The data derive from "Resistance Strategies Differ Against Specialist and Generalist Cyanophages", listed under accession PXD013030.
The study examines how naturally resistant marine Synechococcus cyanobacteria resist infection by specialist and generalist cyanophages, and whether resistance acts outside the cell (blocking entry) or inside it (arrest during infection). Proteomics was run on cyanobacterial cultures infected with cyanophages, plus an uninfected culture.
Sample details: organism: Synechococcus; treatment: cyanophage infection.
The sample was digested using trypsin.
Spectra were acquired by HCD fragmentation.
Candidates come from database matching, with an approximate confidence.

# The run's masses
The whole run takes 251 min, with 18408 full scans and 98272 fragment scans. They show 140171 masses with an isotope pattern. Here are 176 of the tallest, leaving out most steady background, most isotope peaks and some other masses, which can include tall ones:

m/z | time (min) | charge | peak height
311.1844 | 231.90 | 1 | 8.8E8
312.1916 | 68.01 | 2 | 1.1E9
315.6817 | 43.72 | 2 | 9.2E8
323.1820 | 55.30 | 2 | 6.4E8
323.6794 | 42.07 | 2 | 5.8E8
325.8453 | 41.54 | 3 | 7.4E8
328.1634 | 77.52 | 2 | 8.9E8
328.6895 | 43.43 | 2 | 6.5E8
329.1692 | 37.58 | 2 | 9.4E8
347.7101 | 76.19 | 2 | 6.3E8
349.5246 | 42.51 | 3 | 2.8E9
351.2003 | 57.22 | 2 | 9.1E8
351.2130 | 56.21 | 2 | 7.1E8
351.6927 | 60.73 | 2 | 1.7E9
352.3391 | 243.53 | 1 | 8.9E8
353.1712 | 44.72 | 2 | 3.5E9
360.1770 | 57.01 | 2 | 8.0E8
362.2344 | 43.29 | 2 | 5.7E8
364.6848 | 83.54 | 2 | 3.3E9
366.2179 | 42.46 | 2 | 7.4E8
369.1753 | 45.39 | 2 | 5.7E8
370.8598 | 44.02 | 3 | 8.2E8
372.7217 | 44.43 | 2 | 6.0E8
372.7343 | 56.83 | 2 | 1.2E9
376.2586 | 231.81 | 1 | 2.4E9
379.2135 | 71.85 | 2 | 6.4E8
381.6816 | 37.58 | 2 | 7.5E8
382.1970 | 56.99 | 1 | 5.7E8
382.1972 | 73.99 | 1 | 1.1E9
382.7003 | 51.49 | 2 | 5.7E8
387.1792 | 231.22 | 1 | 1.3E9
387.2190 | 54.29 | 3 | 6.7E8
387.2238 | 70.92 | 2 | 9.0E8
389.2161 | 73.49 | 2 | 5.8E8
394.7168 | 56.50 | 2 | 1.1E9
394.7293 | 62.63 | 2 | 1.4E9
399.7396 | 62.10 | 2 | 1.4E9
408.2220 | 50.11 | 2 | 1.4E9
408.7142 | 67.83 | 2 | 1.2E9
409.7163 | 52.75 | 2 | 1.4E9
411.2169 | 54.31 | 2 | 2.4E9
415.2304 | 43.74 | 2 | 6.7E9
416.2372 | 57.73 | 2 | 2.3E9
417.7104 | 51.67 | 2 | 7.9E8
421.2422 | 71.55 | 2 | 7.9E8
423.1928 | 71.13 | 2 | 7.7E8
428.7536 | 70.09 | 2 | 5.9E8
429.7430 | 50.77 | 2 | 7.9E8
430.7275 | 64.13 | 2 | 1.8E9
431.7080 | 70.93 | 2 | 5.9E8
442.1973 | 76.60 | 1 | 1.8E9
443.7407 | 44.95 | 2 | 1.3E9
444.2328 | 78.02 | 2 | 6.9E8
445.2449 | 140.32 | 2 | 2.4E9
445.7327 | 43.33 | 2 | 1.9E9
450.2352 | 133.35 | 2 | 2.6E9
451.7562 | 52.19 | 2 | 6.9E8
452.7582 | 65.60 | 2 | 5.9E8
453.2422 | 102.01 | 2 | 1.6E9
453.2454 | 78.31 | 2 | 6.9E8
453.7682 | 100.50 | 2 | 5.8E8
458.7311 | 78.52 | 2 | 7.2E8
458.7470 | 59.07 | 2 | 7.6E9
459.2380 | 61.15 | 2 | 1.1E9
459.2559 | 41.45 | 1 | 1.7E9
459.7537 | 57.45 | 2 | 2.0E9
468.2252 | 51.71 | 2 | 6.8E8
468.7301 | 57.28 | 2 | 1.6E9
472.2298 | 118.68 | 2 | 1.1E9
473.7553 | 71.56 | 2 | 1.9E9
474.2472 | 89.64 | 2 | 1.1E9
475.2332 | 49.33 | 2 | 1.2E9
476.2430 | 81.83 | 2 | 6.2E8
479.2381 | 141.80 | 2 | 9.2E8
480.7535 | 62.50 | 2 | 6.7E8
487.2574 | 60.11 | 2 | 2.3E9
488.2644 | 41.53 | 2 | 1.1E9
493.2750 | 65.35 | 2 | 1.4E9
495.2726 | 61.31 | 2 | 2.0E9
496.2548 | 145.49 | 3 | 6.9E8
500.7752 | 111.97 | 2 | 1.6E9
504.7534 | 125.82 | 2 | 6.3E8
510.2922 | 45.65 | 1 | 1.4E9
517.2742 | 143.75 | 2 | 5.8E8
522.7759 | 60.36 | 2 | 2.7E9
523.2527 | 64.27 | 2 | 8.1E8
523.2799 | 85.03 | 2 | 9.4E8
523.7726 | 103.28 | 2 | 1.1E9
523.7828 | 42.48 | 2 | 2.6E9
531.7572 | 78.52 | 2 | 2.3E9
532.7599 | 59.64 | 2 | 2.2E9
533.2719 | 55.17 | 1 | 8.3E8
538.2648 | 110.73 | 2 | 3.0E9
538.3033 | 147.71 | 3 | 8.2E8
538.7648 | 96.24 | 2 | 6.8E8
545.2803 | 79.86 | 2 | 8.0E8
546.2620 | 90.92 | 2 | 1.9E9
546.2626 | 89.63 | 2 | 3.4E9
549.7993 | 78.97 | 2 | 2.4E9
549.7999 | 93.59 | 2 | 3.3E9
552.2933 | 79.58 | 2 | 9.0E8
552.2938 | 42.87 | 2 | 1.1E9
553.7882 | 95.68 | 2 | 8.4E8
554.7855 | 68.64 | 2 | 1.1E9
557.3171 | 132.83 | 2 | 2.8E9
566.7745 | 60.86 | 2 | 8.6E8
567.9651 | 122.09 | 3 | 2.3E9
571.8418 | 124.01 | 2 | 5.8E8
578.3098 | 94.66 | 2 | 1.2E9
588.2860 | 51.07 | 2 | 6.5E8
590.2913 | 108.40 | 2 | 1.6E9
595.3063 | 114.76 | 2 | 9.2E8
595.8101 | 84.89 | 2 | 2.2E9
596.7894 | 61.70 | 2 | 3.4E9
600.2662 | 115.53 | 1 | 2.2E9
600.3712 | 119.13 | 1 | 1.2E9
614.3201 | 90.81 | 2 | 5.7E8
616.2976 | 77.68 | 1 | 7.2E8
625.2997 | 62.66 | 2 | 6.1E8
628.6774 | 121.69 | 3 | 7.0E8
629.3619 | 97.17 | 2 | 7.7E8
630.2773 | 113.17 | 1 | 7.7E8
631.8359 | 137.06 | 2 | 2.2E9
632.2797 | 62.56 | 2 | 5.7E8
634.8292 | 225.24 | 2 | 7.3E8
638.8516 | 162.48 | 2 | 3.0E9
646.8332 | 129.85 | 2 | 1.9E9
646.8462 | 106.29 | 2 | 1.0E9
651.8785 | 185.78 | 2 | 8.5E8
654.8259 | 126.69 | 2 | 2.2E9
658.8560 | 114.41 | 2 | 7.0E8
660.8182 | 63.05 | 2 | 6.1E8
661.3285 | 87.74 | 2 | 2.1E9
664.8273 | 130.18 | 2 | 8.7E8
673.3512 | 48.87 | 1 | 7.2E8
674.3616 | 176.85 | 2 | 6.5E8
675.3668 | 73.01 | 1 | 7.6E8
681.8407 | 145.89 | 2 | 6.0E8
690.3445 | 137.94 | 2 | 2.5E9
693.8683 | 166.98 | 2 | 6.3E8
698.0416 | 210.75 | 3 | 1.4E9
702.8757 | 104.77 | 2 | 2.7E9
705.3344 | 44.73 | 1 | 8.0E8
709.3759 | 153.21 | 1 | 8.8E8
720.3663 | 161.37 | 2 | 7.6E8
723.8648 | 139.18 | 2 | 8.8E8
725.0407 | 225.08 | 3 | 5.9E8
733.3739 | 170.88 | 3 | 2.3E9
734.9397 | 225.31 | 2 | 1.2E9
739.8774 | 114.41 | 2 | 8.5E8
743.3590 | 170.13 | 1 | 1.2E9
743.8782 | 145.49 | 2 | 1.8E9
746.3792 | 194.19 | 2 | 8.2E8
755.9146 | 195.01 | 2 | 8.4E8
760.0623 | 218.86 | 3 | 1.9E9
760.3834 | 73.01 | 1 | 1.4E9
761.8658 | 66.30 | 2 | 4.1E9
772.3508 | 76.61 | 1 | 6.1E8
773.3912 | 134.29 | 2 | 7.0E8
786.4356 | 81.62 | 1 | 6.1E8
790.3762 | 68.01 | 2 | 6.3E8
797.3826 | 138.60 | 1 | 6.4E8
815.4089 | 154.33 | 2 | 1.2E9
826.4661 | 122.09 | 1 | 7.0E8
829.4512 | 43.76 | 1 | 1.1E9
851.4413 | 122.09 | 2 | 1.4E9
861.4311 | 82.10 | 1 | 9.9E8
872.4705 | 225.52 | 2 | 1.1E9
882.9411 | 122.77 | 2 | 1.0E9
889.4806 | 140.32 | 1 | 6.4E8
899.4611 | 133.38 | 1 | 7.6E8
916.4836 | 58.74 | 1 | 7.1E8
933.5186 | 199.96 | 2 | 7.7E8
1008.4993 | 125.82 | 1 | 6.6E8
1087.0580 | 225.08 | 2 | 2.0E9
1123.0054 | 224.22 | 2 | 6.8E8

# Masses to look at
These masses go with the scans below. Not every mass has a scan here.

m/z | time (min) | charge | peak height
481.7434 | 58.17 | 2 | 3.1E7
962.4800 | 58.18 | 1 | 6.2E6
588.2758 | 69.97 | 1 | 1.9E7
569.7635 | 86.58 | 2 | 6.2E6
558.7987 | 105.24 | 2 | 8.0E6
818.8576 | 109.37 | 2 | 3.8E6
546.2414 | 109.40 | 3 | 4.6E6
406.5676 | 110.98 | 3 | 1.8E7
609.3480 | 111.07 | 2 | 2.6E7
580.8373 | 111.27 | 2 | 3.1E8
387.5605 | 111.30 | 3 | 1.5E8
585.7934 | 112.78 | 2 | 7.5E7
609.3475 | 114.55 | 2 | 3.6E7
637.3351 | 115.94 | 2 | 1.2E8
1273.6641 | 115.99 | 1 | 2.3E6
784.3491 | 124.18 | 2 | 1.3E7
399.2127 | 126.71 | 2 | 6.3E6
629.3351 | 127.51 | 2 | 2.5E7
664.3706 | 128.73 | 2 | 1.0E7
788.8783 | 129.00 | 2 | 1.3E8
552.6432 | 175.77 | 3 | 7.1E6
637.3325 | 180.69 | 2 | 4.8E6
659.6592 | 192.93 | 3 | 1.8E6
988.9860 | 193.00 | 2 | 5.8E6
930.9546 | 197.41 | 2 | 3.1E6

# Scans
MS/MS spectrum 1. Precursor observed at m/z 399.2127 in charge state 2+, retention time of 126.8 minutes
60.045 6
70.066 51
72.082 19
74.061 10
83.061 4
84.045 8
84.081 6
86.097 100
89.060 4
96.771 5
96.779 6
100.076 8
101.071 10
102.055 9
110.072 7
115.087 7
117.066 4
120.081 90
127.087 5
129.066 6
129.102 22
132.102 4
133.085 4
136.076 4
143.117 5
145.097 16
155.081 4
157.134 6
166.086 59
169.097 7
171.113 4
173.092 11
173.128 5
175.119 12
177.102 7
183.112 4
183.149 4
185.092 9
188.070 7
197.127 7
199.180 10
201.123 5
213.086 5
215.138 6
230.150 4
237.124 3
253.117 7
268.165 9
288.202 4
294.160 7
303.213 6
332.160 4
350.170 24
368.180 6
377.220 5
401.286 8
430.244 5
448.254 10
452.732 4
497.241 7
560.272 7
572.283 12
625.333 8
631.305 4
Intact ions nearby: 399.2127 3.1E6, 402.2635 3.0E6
Proposed sequence: ATKFPSF (0.98)
Peaks accounted for:
166.086	y1
253.117	y2
350.170	y3
497.241	y4
625.333	y5
173.092	b2
448.254	b4
332.160	y3-H2O
155.081	b2-H2O
430.244	b4-H2O
145.097	a2
185.092	int(PS)
230.150	int(TK)
377.220	int(TKF)
60.045	immonium S
70.066	immonium P
74.061	immonium T
84.081	immonium K-NH3
120.081	immonium F

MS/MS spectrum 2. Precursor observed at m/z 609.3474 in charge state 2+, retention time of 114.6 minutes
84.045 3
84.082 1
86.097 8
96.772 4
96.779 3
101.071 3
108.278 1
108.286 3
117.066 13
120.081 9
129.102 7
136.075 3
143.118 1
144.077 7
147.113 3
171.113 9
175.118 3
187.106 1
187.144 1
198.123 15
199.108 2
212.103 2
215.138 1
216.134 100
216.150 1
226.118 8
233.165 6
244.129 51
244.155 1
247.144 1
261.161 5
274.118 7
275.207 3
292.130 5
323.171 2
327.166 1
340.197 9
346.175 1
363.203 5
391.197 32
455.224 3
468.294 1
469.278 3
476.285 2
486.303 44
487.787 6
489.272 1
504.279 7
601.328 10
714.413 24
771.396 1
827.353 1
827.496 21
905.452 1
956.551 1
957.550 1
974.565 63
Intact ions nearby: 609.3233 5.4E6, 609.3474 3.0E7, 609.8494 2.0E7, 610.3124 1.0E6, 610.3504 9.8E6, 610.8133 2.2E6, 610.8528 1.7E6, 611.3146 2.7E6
Proposed sequence: [+57.0215]-SVFIIDPNKK (0.65)
Peaks accounted for:
147.113	y1
275.207	y2
486.303	y4
601.328	y5
714.413	y6
827.496	y7
974.565	y8
487.787	y8++
244.129	b2
391.197	b3
504.279	b4
129.102	y1-H2O
468.294	y4-H2O
469.278	y4-NH3
956.551	y8-H2O
226.118	b2-H2O
117.066	a1
216.134	a2
363.203	a3
476.285	a4
212.103	int(PN)
233.165	int(FI-CO)
247.144	int(VF)
261.161	int(FI)
340.197	int(PNK)
455.224	int(DPNK)
489.272	int(FIID)
84.082	immonium K-NH3
86.097	immonium L/I
120.081	immonium F
957.550	y8-H2O isotope

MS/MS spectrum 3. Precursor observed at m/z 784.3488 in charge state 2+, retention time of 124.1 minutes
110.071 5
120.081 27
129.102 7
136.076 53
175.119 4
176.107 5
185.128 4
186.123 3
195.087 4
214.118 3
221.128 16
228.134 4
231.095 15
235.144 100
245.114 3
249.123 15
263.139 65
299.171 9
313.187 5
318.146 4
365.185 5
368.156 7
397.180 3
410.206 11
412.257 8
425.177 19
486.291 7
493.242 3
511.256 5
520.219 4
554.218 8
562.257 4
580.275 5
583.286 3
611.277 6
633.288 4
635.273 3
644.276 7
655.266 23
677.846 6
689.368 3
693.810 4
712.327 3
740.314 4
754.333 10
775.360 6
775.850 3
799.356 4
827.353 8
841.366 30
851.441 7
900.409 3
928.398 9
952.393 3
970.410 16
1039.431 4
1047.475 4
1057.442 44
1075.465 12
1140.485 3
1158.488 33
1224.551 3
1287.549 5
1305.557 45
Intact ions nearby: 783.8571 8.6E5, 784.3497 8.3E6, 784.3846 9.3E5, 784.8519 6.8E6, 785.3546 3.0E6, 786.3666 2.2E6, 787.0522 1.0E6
Proposed sequence: YVFTSESVTEGHPD (0.99)
Peaks accounted for:
231.095	y2
368.156	y3
425.177	y4
554.218	y5
655.266	y6
754.333	y7
841.366	y8
970.410	y9
1057.442	y10
1158.488	y11
1305.557	y12
263.139	b2
410.206	b3
511.256	b4
952.393	y9-H2O
1039.431	y10-H2O
520.219	y10-H2O++
1140.485	y11-H2O
1287.549	y12-H2O
644.276	y12-H2O++
693.810	y13-H2O++
493.242	b4-H2O
580.275	b5-H2O
235.144	a2
195.087	int(GH)
221.128	int(FT-CO)
249.123	int(FT)
110.071	immonium H
120.081	immonium F
136.076	immonium Y

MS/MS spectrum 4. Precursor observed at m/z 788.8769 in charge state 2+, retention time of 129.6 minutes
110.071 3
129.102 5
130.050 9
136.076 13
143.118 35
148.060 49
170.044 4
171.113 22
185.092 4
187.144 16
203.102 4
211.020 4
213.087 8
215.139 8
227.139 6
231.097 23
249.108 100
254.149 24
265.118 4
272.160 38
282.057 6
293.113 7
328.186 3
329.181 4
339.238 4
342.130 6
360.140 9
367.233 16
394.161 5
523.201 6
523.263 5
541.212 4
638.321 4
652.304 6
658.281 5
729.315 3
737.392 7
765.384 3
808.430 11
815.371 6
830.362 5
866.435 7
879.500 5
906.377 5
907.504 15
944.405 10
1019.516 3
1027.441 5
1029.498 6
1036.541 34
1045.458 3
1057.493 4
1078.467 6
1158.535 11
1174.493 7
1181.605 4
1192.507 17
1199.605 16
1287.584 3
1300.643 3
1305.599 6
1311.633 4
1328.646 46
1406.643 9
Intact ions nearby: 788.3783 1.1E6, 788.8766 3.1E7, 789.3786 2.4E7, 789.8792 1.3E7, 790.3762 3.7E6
Proposed sequence: GITINTAHVEYETE (0.99)
Peaks accounted for:
148.060	y1
249.108	y2
541.212	y4
906.377	y7
1078.467	y9
1192.507	y10
1305.599	y11
1406.643	y12
171.113	b2
272.160	b3
808.430	b8
907.504	b9
1036.541	b10
1199.605	b11
1328.646	b12
130.050	y1-H2O
231.097	y2-H2O
360.140	y3-H2O
523.201	y4-H2O
1174.493	y10-H2O
1287.584	y11-H2O
254.149	b3-H2O
367.233	b4-H2O
1019.516	b10-NH3
143.118	a2
879.500	a9
1300.643	a12
187.144	int(IT-CO)
215.139	int(IT)
265.118	int(EY-CO)
293.113	int(EY)
329.181	int(TIN)
394.161	int(YET)
110.071	immonium H
136.076	immonium Y

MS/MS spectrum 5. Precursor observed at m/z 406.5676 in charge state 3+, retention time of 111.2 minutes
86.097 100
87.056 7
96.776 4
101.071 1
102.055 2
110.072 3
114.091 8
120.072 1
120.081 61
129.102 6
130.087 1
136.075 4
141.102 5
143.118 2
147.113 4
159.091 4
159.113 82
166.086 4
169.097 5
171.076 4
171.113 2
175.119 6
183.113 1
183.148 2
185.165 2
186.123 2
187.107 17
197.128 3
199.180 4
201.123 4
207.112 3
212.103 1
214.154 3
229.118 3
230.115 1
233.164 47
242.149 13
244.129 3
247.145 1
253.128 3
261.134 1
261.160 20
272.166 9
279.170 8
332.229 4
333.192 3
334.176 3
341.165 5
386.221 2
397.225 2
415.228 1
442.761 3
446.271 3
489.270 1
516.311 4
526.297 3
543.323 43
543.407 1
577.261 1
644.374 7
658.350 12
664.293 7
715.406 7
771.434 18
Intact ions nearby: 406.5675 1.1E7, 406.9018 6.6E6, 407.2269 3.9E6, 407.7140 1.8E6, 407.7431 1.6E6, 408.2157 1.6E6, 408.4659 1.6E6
Proposed sequence: SVFIIDPNK[+57.0215]K (0.90)
Peaks accounted for:
147.113	y1
332.229	y2
446.271	y3
543.323	y4
272.166	y4++
658.350	y5
771.434	y6
386.221	y6++
442.761	y7++
187.107	b2
334.176	b3
129.102	y1-H2O
130.087	y1-NH3
526.297	y4-NH3
169.097	b2-H2O
159.113	a2
201.123	int(ID-CO)
212.103	int(PN)
229.118	int(ID)
233.164	int(FI-CO)
247.145	int(VF)
261.160	int(FI)
489.270	int(FIID)
86.097	immonium L/I
87.056	immonium N
120.081	immonium F

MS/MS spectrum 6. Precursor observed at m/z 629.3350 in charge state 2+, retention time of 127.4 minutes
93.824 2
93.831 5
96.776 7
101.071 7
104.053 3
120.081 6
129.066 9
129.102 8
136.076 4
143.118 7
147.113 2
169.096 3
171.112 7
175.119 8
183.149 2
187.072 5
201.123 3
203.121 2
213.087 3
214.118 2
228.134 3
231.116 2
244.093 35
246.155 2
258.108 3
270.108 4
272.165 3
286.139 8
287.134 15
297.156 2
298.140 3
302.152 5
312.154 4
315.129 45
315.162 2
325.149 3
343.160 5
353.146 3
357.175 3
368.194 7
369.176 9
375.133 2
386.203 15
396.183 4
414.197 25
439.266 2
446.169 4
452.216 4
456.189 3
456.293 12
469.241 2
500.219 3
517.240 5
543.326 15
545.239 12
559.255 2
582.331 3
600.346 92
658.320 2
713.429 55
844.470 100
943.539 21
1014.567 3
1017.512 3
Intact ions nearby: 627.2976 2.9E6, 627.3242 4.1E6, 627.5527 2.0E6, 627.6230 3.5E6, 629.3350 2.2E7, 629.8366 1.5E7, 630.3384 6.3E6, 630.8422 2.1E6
Proposed sequence: GADAVMIGSPIAR (0.99)
Peaks accounted for:
175.119	y1
246.155	y2
456.293	y4
543.326	y5
600.346	y6
713.429	y7
844.470	y8
943.539	y9
1014.567	y10
129.066	b2
244.093	b3
315.129	b4
414.197	b5
545.239	b6
658.320	b7
439.266	y4-NH3
582.331	y6-H2O
396.183	b5-H2O
101.071	a2
287.134	a4
386.203	a5
517.240	a6
143.118	int(AV-CO)
171.112	int(AV)
187.072	int(AD)
203.121	int(VM-CO)
231.116	int(VM)
258.108	int(ADA)
286.139	int(DAV)
302.152	int(AVM)
357.175	int(ADAV)
104.053	immonium M

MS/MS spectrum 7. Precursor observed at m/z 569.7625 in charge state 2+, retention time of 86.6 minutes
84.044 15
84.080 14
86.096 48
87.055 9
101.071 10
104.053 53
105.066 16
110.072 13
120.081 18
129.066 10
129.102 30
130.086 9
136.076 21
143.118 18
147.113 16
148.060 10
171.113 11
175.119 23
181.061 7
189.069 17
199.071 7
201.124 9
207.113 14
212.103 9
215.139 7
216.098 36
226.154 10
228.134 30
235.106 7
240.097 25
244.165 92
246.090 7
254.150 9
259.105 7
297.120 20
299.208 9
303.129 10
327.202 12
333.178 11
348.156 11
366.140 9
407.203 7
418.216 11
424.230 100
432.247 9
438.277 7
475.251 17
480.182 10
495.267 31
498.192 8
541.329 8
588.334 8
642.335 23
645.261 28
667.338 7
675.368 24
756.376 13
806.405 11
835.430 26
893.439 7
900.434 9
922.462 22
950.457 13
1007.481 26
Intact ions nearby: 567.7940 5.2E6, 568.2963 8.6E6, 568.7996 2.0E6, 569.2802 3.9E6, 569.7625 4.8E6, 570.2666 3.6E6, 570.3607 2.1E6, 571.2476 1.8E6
Proposed sequence: MGGSMGSVVGEK (0.99)
Peaks accounted for:
147.113	y1
333.178	y3
432.247	y4
675.368	y7
806.405	y8
893.439	y9
950.457	y10
1007.481	y11
189.069	b2
246.090	b3
129.102	y1-H2O
130.086	y1-NH3
84.044	immonium E-H2O
84.080	immonium K-NH3
104.053	immonium M

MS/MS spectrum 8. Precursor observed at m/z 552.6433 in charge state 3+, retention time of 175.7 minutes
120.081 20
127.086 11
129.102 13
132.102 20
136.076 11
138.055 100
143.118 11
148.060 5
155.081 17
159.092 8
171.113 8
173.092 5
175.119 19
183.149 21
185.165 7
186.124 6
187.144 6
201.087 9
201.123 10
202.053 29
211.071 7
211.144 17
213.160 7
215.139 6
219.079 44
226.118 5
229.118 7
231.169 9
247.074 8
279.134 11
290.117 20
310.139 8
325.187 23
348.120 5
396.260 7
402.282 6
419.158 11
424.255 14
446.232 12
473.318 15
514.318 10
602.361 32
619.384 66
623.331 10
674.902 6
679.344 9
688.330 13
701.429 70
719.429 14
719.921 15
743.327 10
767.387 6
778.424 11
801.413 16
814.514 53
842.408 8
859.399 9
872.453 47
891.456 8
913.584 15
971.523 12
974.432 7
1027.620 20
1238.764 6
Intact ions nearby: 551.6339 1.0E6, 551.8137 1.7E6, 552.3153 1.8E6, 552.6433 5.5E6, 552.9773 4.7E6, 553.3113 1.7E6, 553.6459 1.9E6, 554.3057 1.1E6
Proposed sequence: SMAEPLNVIVEAVKR (0.99)
Peaks accounted for:
175.119	y1
402.282	y3
473.318	y4
602.361	y5
701.429	y6
814.514	y7
913.584	y8
1027.620	y9
514.318	y9++
619.384	y11++
719.429	y13++
219.079	b2
290.117	b3
419.158	b4
842.408	b8
674.902	y12-H2O++
325.187	int(PLN)
424.255	int(PLNV)

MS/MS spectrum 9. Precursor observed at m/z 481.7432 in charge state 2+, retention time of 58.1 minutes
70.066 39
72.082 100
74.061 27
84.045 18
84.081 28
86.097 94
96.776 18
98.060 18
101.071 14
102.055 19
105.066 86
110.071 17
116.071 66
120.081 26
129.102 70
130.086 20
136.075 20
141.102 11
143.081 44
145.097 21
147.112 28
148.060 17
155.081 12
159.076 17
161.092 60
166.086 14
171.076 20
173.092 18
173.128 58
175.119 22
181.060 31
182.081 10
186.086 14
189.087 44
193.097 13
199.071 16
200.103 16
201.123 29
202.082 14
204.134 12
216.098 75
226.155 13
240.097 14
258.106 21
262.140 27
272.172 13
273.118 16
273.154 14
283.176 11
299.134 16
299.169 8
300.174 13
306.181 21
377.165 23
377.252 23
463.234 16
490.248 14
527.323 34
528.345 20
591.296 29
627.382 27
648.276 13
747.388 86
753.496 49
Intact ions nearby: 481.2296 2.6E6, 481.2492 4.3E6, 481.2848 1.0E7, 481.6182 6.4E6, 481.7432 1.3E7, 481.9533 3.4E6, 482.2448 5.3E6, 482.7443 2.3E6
Proposed sequence: SQGVTIDDK (0.99)
Peaks accounted for:
147.112	y1
262.140	y2
377.165	y3
490.248	y4
591.296	y5
747.388	y7
216.098	b2
273.118	b3
129.102	y1-H2O
130.086	y1-NH3
199.071	b2-NH3
72.082	immonium V
74.061	immonium T
84.045	immonium Q-NH3
84.081	immonium K-NH3
86.097	immonium L/I
101.071	immonium Q

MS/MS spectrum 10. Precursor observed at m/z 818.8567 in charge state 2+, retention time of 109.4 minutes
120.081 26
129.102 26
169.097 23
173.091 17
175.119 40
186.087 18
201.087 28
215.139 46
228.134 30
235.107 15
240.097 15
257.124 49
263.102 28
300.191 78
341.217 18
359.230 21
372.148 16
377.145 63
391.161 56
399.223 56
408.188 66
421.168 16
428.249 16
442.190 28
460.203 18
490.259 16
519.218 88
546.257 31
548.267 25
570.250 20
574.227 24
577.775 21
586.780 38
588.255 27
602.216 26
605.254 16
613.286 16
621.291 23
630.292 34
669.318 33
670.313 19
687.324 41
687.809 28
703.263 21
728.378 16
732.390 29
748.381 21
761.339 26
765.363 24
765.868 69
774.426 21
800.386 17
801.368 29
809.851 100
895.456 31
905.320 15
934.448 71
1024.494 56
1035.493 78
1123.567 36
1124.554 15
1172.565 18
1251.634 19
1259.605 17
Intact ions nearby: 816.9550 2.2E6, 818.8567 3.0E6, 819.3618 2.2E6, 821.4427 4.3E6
Proposed sequence: DFDSHTSDLEDISR (0.99)
Peaks accounted for:
175.119	y1
490.259	y4
732.390	y6
934.448	y8
1035.493	y9
1172.565	y10
586.780	y10++
1259.605	y11
630.292	y11++
687.809	y12++
761.339	y13++
263.102	b2
602.216	b5
703.263	b6
905.320	b8
574.227	b10++
577.775	y10-H2O++
621.291	y11-H2O++
235.107	a2
809.851	prec-H2O++
120.081	immonium F

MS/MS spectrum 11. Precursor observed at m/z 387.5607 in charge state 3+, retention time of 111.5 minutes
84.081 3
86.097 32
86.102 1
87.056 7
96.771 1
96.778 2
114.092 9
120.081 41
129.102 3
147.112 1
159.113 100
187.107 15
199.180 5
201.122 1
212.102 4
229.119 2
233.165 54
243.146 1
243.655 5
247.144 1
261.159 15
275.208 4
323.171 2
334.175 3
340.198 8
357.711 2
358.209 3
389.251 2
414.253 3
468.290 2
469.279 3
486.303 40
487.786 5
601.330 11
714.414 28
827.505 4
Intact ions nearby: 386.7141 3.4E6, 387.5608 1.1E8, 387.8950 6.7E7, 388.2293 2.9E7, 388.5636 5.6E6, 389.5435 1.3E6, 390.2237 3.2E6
Compared with scan 5, the neutral mass is about 57.02 Da lighter. The peaks in common include scan 5's b2, b3 and y1. Moved by the same mass, divided by the ion's charge: scan 5's y2 to 275.208, y3 to 389.251, y4 to 486.303, y4++ to 243.655, y5 to 601.330.
Proposed sequence: SVFIIDPNKK (0.99)
Peaks accounted for:
147.112	y1
275.208	y2
389.251	y3
486.303	y4
243.655	y4++
601.330	y5
714.414	y6
357.711	y6++
827.505	y7
414.253	y7++
487.786	y8++
187.107	b2
334.175	b3
129.102	y1-H2O
468.290	y4-H2O
469.279	y4-NH3
159.113	a2
201.122	int(ID-CO)
212.102	int(PN)
229.119	int(ID)
233.165	int(FI-CO)
243.146	int(NK)
247.144	int(VF)
261.159	int(FI)
340.198	int(PNK)
84.081	immonium K-NH3
86.097	immonium L/I
87.056	immonium N
120.081	immonium F

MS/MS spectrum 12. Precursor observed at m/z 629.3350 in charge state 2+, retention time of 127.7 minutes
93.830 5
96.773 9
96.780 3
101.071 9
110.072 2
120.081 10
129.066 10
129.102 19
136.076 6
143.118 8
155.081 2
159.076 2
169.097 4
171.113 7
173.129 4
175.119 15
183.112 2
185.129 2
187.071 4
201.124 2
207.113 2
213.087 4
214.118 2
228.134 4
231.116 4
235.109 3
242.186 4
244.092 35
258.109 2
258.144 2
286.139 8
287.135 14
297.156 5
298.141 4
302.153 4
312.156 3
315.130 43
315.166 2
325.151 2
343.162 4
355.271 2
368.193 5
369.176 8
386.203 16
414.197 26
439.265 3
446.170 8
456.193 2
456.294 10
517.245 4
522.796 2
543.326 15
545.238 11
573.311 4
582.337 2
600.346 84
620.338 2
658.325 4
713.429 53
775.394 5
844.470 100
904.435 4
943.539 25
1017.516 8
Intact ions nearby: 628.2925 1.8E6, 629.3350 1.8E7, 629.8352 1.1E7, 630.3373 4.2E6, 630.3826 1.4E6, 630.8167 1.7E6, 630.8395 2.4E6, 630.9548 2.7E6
Same precursor as scan 6 and at about the same time. The peaks in common include that scan's b7, y1, y4, y5, y6, y7, y8 and y9.
Proposed sequence: GADAVMIGSPIAR (0.99)
Peaks accounted for:
175.119	y1
456.294	y4
543.326	y5
600.346	y6
713.429	y7
844.470	y8
943.539	y9
129.066	b2
244.092	b3
315.130	b4
414.197	b5
545.238	b6
658.325	b7
439.265	y4-NH3
582.337	y6-H2O
101.071	a2
287.135	a4
386.203	a5
517.245	a6
143.118	int(AV-CO)
159.076	int(AD-CO)
171.113	int(AV)
185.129	int(IA)
187.071	int(AD)
231.116	int(VM)
258.109	int(ADA)
258.144	int(IGS)
286.139	int(DAV)
302.153	int(AVM)

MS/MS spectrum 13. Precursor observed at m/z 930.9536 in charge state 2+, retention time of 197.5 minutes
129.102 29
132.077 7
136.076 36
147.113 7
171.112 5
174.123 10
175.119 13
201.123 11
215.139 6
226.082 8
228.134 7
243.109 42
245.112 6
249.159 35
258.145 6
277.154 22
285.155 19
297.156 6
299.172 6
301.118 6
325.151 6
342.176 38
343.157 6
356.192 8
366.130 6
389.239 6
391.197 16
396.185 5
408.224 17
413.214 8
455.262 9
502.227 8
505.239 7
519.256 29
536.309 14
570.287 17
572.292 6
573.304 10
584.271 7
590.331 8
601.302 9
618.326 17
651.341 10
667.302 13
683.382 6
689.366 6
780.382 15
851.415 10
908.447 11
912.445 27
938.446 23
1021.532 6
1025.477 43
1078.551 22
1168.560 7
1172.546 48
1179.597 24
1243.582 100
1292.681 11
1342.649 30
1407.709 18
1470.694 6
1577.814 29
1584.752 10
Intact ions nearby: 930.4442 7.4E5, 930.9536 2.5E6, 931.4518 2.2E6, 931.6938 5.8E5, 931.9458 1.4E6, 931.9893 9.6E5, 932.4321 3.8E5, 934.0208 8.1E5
Proposed sequence: YINQVAFSSAEDFLEK (0.90); else YINQVAFSSAEDFIEK (0.05)
Mass alone cannot separate the I and L versions.
Peaks accounted for (top candidate):
147.113	y1
389.239	y3
536.309	y4
780.382	y6
851.415	y7
938.446	y8
1025.477	y9
1172.546	y10
1243.582	y11
1342.649	y12
1584.752	y14
277.154	b2
391.197	b3
519.256	b4
618.326	b5
689.366	b6
129.102	y1-H2O
258.145	y2-H2O
502.227	b4-NH3
601.302	b5-NH3
249.159	a2
590.331	a5
171.112	int(VA)
228.134	int(IN)
243.109	int(NQ)
299.172	int(QVA)
342.176	int(NQV)
356.192	int(INQ)
413.214	int(NQVA)
455.262	int(INQV)
136.076	immonium Y

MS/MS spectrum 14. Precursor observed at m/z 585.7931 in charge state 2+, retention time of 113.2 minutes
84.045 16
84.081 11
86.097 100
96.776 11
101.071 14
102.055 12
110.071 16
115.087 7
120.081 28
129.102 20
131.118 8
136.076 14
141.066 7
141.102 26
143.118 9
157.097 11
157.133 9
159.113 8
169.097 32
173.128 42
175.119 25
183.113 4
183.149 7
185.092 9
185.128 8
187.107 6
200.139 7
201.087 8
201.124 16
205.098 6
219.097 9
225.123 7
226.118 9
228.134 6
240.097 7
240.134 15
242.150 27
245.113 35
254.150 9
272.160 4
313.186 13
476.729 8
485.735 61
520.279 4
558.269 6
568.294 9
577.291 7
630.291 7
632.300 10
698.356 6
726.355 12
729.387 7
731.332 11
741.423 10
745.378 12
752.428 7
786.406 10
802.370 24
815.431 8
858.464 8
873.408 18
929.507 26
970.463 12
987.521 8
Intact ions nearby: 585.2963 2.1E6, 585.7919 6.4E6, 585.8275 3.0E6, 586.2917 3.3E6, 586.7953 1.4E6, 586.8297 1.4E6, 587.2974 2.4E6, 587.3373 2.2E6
Proposed sequence: SIPAATFTHPE (0.99)
Peaks accounted for:
245.113	y2
630.291	y5
731.332	y6
802.370	y7
873.408	y8
970.463	y9
485.735	y9++
201.124	b2
476.729	y9-H2O++
183.113	b2-H2O
173.128	a2
141.102	int(PA-CO)
169.097	int(PA)
240.134	int(PAA)
84.045	immonium E-H2O
86.097	immonium L/I
102.055	immonium E
110.071	immonium H
120.081	immonium F

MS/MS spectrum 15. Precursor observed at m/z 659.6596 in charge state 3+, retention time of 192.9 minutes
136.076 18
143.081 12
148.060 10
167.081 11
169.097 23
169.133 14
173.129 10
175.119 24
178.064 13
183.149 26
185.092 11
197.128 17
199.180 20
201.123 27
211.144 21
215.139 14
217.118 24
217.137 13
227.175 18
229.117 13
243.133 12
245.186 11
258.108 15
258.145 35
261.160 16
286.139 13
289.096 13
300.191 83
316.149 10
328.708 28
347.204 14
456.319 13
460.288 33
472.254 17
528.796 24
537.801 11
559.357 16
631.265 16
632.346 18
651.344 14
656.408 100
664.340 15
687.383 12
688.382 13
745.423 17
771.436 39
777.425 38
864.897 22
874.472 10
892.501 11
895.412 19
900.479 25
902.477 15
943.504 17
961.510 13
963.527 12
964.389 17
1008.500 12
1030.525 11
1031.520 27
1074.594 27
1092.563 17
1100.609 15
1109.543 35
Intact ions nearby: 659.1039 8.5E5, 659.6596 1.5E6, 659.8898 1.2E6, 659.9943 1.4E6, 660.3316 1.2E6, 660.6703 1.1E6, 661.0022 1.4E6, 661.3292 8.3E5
Proposed sequence: MIQEEFADLEDPVLTAR (0.99)
Peaks accounted for:
175.119	y1
347.204	y3
460.288	y4
559.357	y5
656.408	y6
328.708	y6++
771.436	y7
900.479	y8
217.137	a2

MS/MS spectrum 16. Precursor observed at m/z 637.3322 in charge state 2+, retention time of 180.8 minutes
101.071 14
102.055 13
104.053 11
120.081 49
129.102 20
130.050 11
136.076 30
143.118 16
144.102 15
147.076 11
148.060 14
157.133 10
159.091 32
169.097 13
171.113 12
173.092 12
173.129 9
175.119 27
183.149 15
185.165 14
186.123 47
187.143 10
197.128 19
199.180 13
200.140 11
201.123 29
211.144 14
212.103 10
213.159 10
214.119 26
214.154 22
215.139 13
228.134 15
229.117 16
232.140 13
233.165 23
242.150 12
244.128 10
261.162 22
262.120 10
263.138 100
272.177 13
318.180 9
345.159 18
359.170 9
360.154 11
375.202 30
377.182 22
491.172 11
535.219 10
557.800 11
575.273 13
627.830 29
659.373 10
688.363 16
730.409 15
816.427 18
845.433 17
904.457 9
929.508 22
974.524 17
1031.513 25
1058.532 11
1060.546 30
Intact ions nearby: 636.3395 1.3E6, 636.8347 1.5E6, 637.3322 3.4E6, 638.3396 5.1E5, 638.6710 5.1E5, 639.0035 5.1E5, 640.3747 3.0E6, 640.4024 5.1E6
Proposed sequence: NVMLQILDDGR (0.99)
Peaks accounted for:
175.119	y1
232.140	y2
575.273	y5
688.363	y6
816.427	y7
929.508	y8
1060.546	y9
214.119	b2
345.159	b3
186.123	a2
101.071	immonium Q
104.053	immonium M

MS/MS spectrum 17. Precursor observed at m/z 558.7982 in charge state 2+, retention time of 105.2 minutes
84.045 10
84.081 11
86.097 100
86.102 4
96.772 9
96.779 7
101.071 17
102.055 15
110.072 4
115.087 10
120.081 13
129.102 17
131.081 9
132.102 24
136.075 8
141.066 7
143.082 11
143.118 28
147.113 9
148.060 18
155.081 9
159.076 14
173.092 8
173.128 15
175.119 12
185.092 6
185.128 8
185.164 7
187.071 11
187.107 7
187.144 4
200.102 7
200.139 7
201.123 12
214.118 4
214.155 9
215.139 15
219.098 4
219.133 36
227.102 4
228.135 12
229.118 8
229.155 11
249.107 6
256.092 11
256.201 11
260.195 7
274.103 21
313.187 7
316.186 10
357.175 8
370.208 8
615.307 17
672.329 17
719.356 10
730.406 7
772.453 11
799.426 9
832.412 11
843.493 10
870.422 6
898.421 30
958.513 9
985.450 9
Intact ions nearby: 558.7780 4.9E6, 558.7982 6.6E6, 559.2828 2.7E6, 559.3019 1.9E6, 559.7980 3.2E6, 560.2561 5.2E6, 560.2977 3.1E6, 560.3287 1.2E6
Proposed sequence: ASDAAQLAELK (0.99)
Peaks accounted for:
147.113	y1
260.195	y2
772.453	y7
843.493	y8
958.513	y9
159.076	b2
274.103	b3
129.102	y1-H2O
141.066	b2-H2O
256.092	b3-H2O
131.081	a2
313.187	int(AQL)
84.045	immonium E-H2O
84.081	immonium K-NH3
86.097	immonium L/I
101.071	immonium Q
102.055	immonium E

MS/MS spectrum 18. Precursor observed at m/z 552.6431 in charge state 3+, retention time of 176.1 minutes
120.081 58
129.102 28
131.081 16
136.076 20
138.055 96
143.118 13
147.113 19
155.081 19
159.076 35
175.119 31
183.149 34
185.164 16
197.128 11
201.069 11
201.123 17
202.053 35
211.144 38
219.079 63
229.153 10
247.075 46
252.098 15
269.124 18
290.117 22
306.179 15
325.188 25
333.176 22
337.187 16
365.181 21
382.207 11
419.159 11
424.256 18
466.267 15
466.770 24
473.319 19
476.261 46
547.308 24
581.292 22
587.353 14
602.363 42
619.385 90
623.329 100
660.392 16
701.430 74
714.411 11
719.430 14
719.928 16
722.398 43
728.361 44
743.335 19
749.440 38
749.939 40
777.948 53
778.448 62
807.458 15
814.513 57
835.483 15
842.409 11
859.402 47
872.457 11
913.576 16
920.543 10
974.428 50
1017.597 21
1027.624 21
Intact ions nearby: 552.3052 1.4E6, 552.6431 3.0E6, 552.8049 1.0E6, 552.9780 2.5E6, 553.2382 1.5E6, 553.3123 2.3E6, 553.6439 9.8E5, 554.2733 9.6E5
The same precursor as scan 8 and at about the same time. Recurring here: scan 8's y4, y5, y6, y7, y8, y9, y11++ and y13++.
Proposed sequence: SMAEPLNVIVEAVKR (0.99)
Peaks accounted for:
175.119	y1
473.319	y4
602.363	y5
701.430	y6
814.513	y7
913.576	y8
1027.624	y9
619.385	y11++
719.430	y13++
219.079	b2
290.117	b3
419.159	b4
743.335	b7
842.409	b8
201.069	b2-H2O
325.188	int(PLN)
424.256	int(PLNV)
719.928	y13++ isotope

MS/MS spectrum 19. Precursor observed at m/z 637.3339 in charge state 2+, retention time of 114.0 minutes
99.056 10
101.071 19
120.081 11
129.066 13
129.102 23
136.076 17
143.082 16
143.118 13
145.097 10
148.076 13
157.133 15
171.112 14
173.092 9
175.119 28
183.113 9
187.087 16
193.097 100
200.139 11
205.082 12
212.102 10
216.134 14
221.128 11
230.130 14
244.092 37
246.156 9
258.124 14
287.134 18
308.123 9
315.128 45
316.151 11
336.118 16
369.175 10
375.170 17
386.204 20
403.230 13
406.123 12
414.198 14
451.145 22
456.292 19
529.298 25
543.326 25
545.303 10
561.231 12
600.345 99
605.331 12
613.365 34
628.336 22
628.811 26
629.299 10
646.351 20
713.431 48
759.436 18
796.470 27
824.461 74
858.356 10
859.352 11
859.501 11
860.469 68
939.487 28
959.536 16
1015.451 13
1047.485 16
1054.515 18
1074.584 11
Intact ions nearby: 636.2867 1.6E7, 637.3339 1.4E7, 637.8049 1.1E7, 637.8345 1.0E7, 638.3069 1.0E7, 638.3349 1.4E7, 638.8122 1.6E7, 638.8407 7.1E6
Relative to scan 6, the neutral mass is about 16.00 Da heavier. Recurring here: scan 6's b4, b5, y1, y2, y4, y5, y6 and y7. Moved by the same mass: that scan's b6 to 561.231, y8 to 860.469, y9 to 959.536.
Proposed sequence: GADAVM[+15.9949]IGSPIAR (0.99)
Peaks accounted for:
175.119	y1
246.156	y2
456.292	y4
543.326	y5
600.345	y6
713.431	y7
860.469	y8
959.536	y9
129.066	b2
244.092	b3
315.128	b4
414.198	b5
561.231	b6
796.470	y8-CH4SO
101.071	a2
287.134	a4
386.204	a5
605.331	prec-CH4SO++
628.811	prec-NH3++

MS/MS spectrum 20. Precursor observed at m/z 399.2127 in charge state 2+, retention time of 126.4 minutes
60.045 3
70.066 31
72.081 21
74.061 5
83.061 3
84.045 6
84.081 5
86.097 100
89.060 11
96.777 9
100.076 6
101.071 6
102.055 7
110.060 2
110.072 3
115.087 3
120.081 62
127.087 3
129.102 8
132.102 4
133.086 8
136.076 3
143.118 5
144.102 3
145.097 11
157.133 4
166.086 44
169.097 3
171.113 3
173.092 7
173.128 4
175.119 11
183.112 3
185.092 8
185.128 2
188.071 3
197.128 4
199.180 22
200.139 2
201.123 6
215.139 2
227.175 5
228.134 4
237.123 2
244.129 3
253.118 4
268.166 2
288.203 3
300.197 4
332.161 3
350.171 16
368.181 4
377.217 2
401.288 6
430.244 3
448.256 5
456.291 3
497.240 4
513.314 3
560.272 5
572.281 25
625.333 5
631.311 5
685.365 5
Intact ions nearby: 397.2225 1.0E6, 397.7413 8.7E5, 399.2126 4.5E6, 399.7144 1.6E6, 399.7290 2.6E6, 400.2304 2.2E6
The same precursor as scan 1 and at about the same time. The peaks in common include that scan's b2, b4, y1, y2, y3, y4 and y5.
Proposed sequence: ATKFPSF (0.98)
Peaks accounted for:
166.086	y1
253.118	y2
350.171	y3
497.240	y4
625.333	y5
173.092	b2
448.256	b4
332.161	y3-H2O
430.244	b4-H2O
145.097	a2
377.217	int(TKF)
60.045	immonium S
70.066	immonium P
74.061	immonium T
84.081	immonium K-NH3
120.081	immonium F

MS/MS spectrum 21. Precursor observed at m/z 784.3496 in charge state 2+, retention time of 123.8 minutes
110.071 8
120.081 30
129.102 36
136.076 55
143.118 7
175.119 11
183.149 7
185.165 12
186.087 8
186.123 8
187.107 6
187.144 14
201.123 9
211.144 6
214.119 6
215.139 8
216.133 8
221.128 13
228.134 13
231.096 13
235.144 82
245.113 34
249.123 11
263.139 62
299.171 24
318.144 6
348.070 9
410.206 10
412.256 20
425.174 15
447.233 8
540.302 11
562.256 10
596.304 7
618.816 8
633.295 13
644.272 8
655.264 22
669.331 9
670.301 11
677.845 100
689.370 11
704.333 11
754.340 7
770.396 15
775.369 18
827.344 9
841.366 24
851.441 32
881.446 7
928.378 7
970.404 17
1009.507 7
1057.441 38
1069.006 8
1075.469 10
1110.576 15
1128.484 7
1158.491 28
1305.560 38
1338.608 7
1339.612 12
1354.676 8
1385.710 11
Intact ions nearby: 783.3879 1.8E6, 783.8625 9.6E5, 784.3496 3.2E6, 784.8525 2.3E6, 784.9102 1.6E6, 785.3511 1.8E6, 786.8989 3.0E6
Same precursor as scan 3 and at about the same time. Recurring here: scan 3's y4, y6, y7, y8, y9, y10, y11 and y12.
Proposed sequence: YVFTSESVTEGHPD (0.99)
Peaks accounted for:
231.096	y2
425.174	y4
655.264	y6
754.340	y7
841.366	y8
970.404	y9
1057.441	y10
1158.491	y11
1305.560	y12
263.139	b2
410.206	b3
644.272	y12-H2O++
235.144	a2
187.107	int(SV)
201.123	int(VT)
221.128	int(FT-CO)
249.123	int(FT)
110.071	immonium H
120.081	immonium F
136.076	immonium Y

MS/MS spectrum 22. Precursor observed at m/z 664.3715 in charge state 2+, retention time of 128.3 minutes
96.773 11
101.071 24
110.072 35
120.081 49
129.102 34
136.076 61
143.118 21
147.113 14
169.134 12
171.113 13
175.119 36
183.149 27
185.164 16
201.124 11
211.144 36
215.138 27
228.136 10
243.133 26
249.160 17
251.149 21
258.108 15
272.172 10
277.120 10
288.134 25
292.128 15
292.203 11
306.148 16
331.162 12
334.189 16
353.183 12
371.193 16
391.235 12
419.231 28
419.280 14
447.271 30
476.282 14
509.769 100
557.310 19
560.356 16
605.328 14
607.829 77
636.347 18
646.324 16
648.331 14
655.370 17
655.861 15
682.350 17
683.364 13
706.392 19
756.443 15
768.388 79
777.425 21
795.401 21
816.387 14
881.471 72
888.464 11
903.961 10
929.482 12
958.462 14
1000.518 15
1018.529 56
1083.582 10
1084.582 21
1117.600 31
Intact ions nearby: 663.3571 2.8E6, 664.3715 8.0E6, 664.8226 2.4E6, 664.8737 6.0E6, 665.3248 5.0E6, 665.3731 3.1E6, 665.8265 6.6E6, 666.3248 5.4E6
Proposed sequence: LPVHLYETISR (0.99)
Peaks accounted for:
175.119	y1
476.282	y4
605.328	y5
768.388	y6
881.471	y7
1018.529	y8
509.769	y8++
1117.600	y9
607.829	y10++
211.144	b2
447.271	b4
560.356	b5
1000.518	y8-H2O
292.203	b3-H2O
183.149	a2
655.370	prec-H2O++
655.861	prec-NH3++
201.124	int(IS)
215.138	int(TI)
251.149	int(HL)
334.189	int(PVH)
110.072	immonium H
136.076	immonium Y

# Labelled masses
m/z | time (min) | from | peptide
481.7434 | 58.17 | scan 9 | SQGVTIDDK
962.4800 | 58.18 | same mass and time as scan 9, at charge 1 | SQGVTIDDK
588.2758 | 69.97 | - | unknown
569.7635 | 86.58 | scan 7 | MGGSMGSVVGEK
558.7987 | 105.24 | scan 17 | ASDAAQLAELK
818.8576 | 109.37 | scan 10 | DFDSHTSDLEDISR
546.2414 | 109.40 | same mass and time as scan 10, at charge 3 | DFDSHTSDLEDISR
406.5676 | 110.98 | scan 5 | SVFIIDPNK[+57.0215]K
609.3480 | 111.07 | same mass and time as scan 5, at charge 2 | SVFIIDPNK[+57.0215]K
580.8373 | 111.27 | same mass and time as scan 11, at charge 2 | SVFIIDPNKK
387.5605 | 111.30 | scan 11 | SVFIIDPNKK
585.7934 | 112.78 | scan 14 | SIPAATFTHPE
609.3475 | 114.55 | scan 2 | [+57.0215]-SVFIIDPNKK (uncertain)
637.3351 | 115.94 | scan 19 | GADAVM[+15.9949]IGSPIAR
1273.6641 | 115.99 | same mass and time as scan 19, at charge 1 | GADAVM[+15.9949]IGSPIAR
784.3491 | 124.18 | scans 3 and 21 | YVFTSESVTEGHPD
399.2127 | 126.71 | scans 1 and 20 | ATKFPSF
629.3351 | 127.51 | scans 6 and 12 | GADAVMIGSPIAR
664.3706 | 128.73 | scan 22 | LPVHLYETISR
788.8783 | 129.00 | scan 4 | GITINTAHVEYETE
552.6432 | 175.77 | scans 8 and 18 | SMAEPLNVIVEAVKR
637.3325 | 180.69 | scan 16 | NVMLQILDDGR
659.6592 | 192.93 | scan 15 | MIQEEFADLEDPVLTAR
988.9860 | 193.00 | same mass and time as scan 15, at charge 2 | MIQEEFADLEDPVLTAR
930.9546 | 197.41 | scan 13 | YINQVAFSSAEDFLEK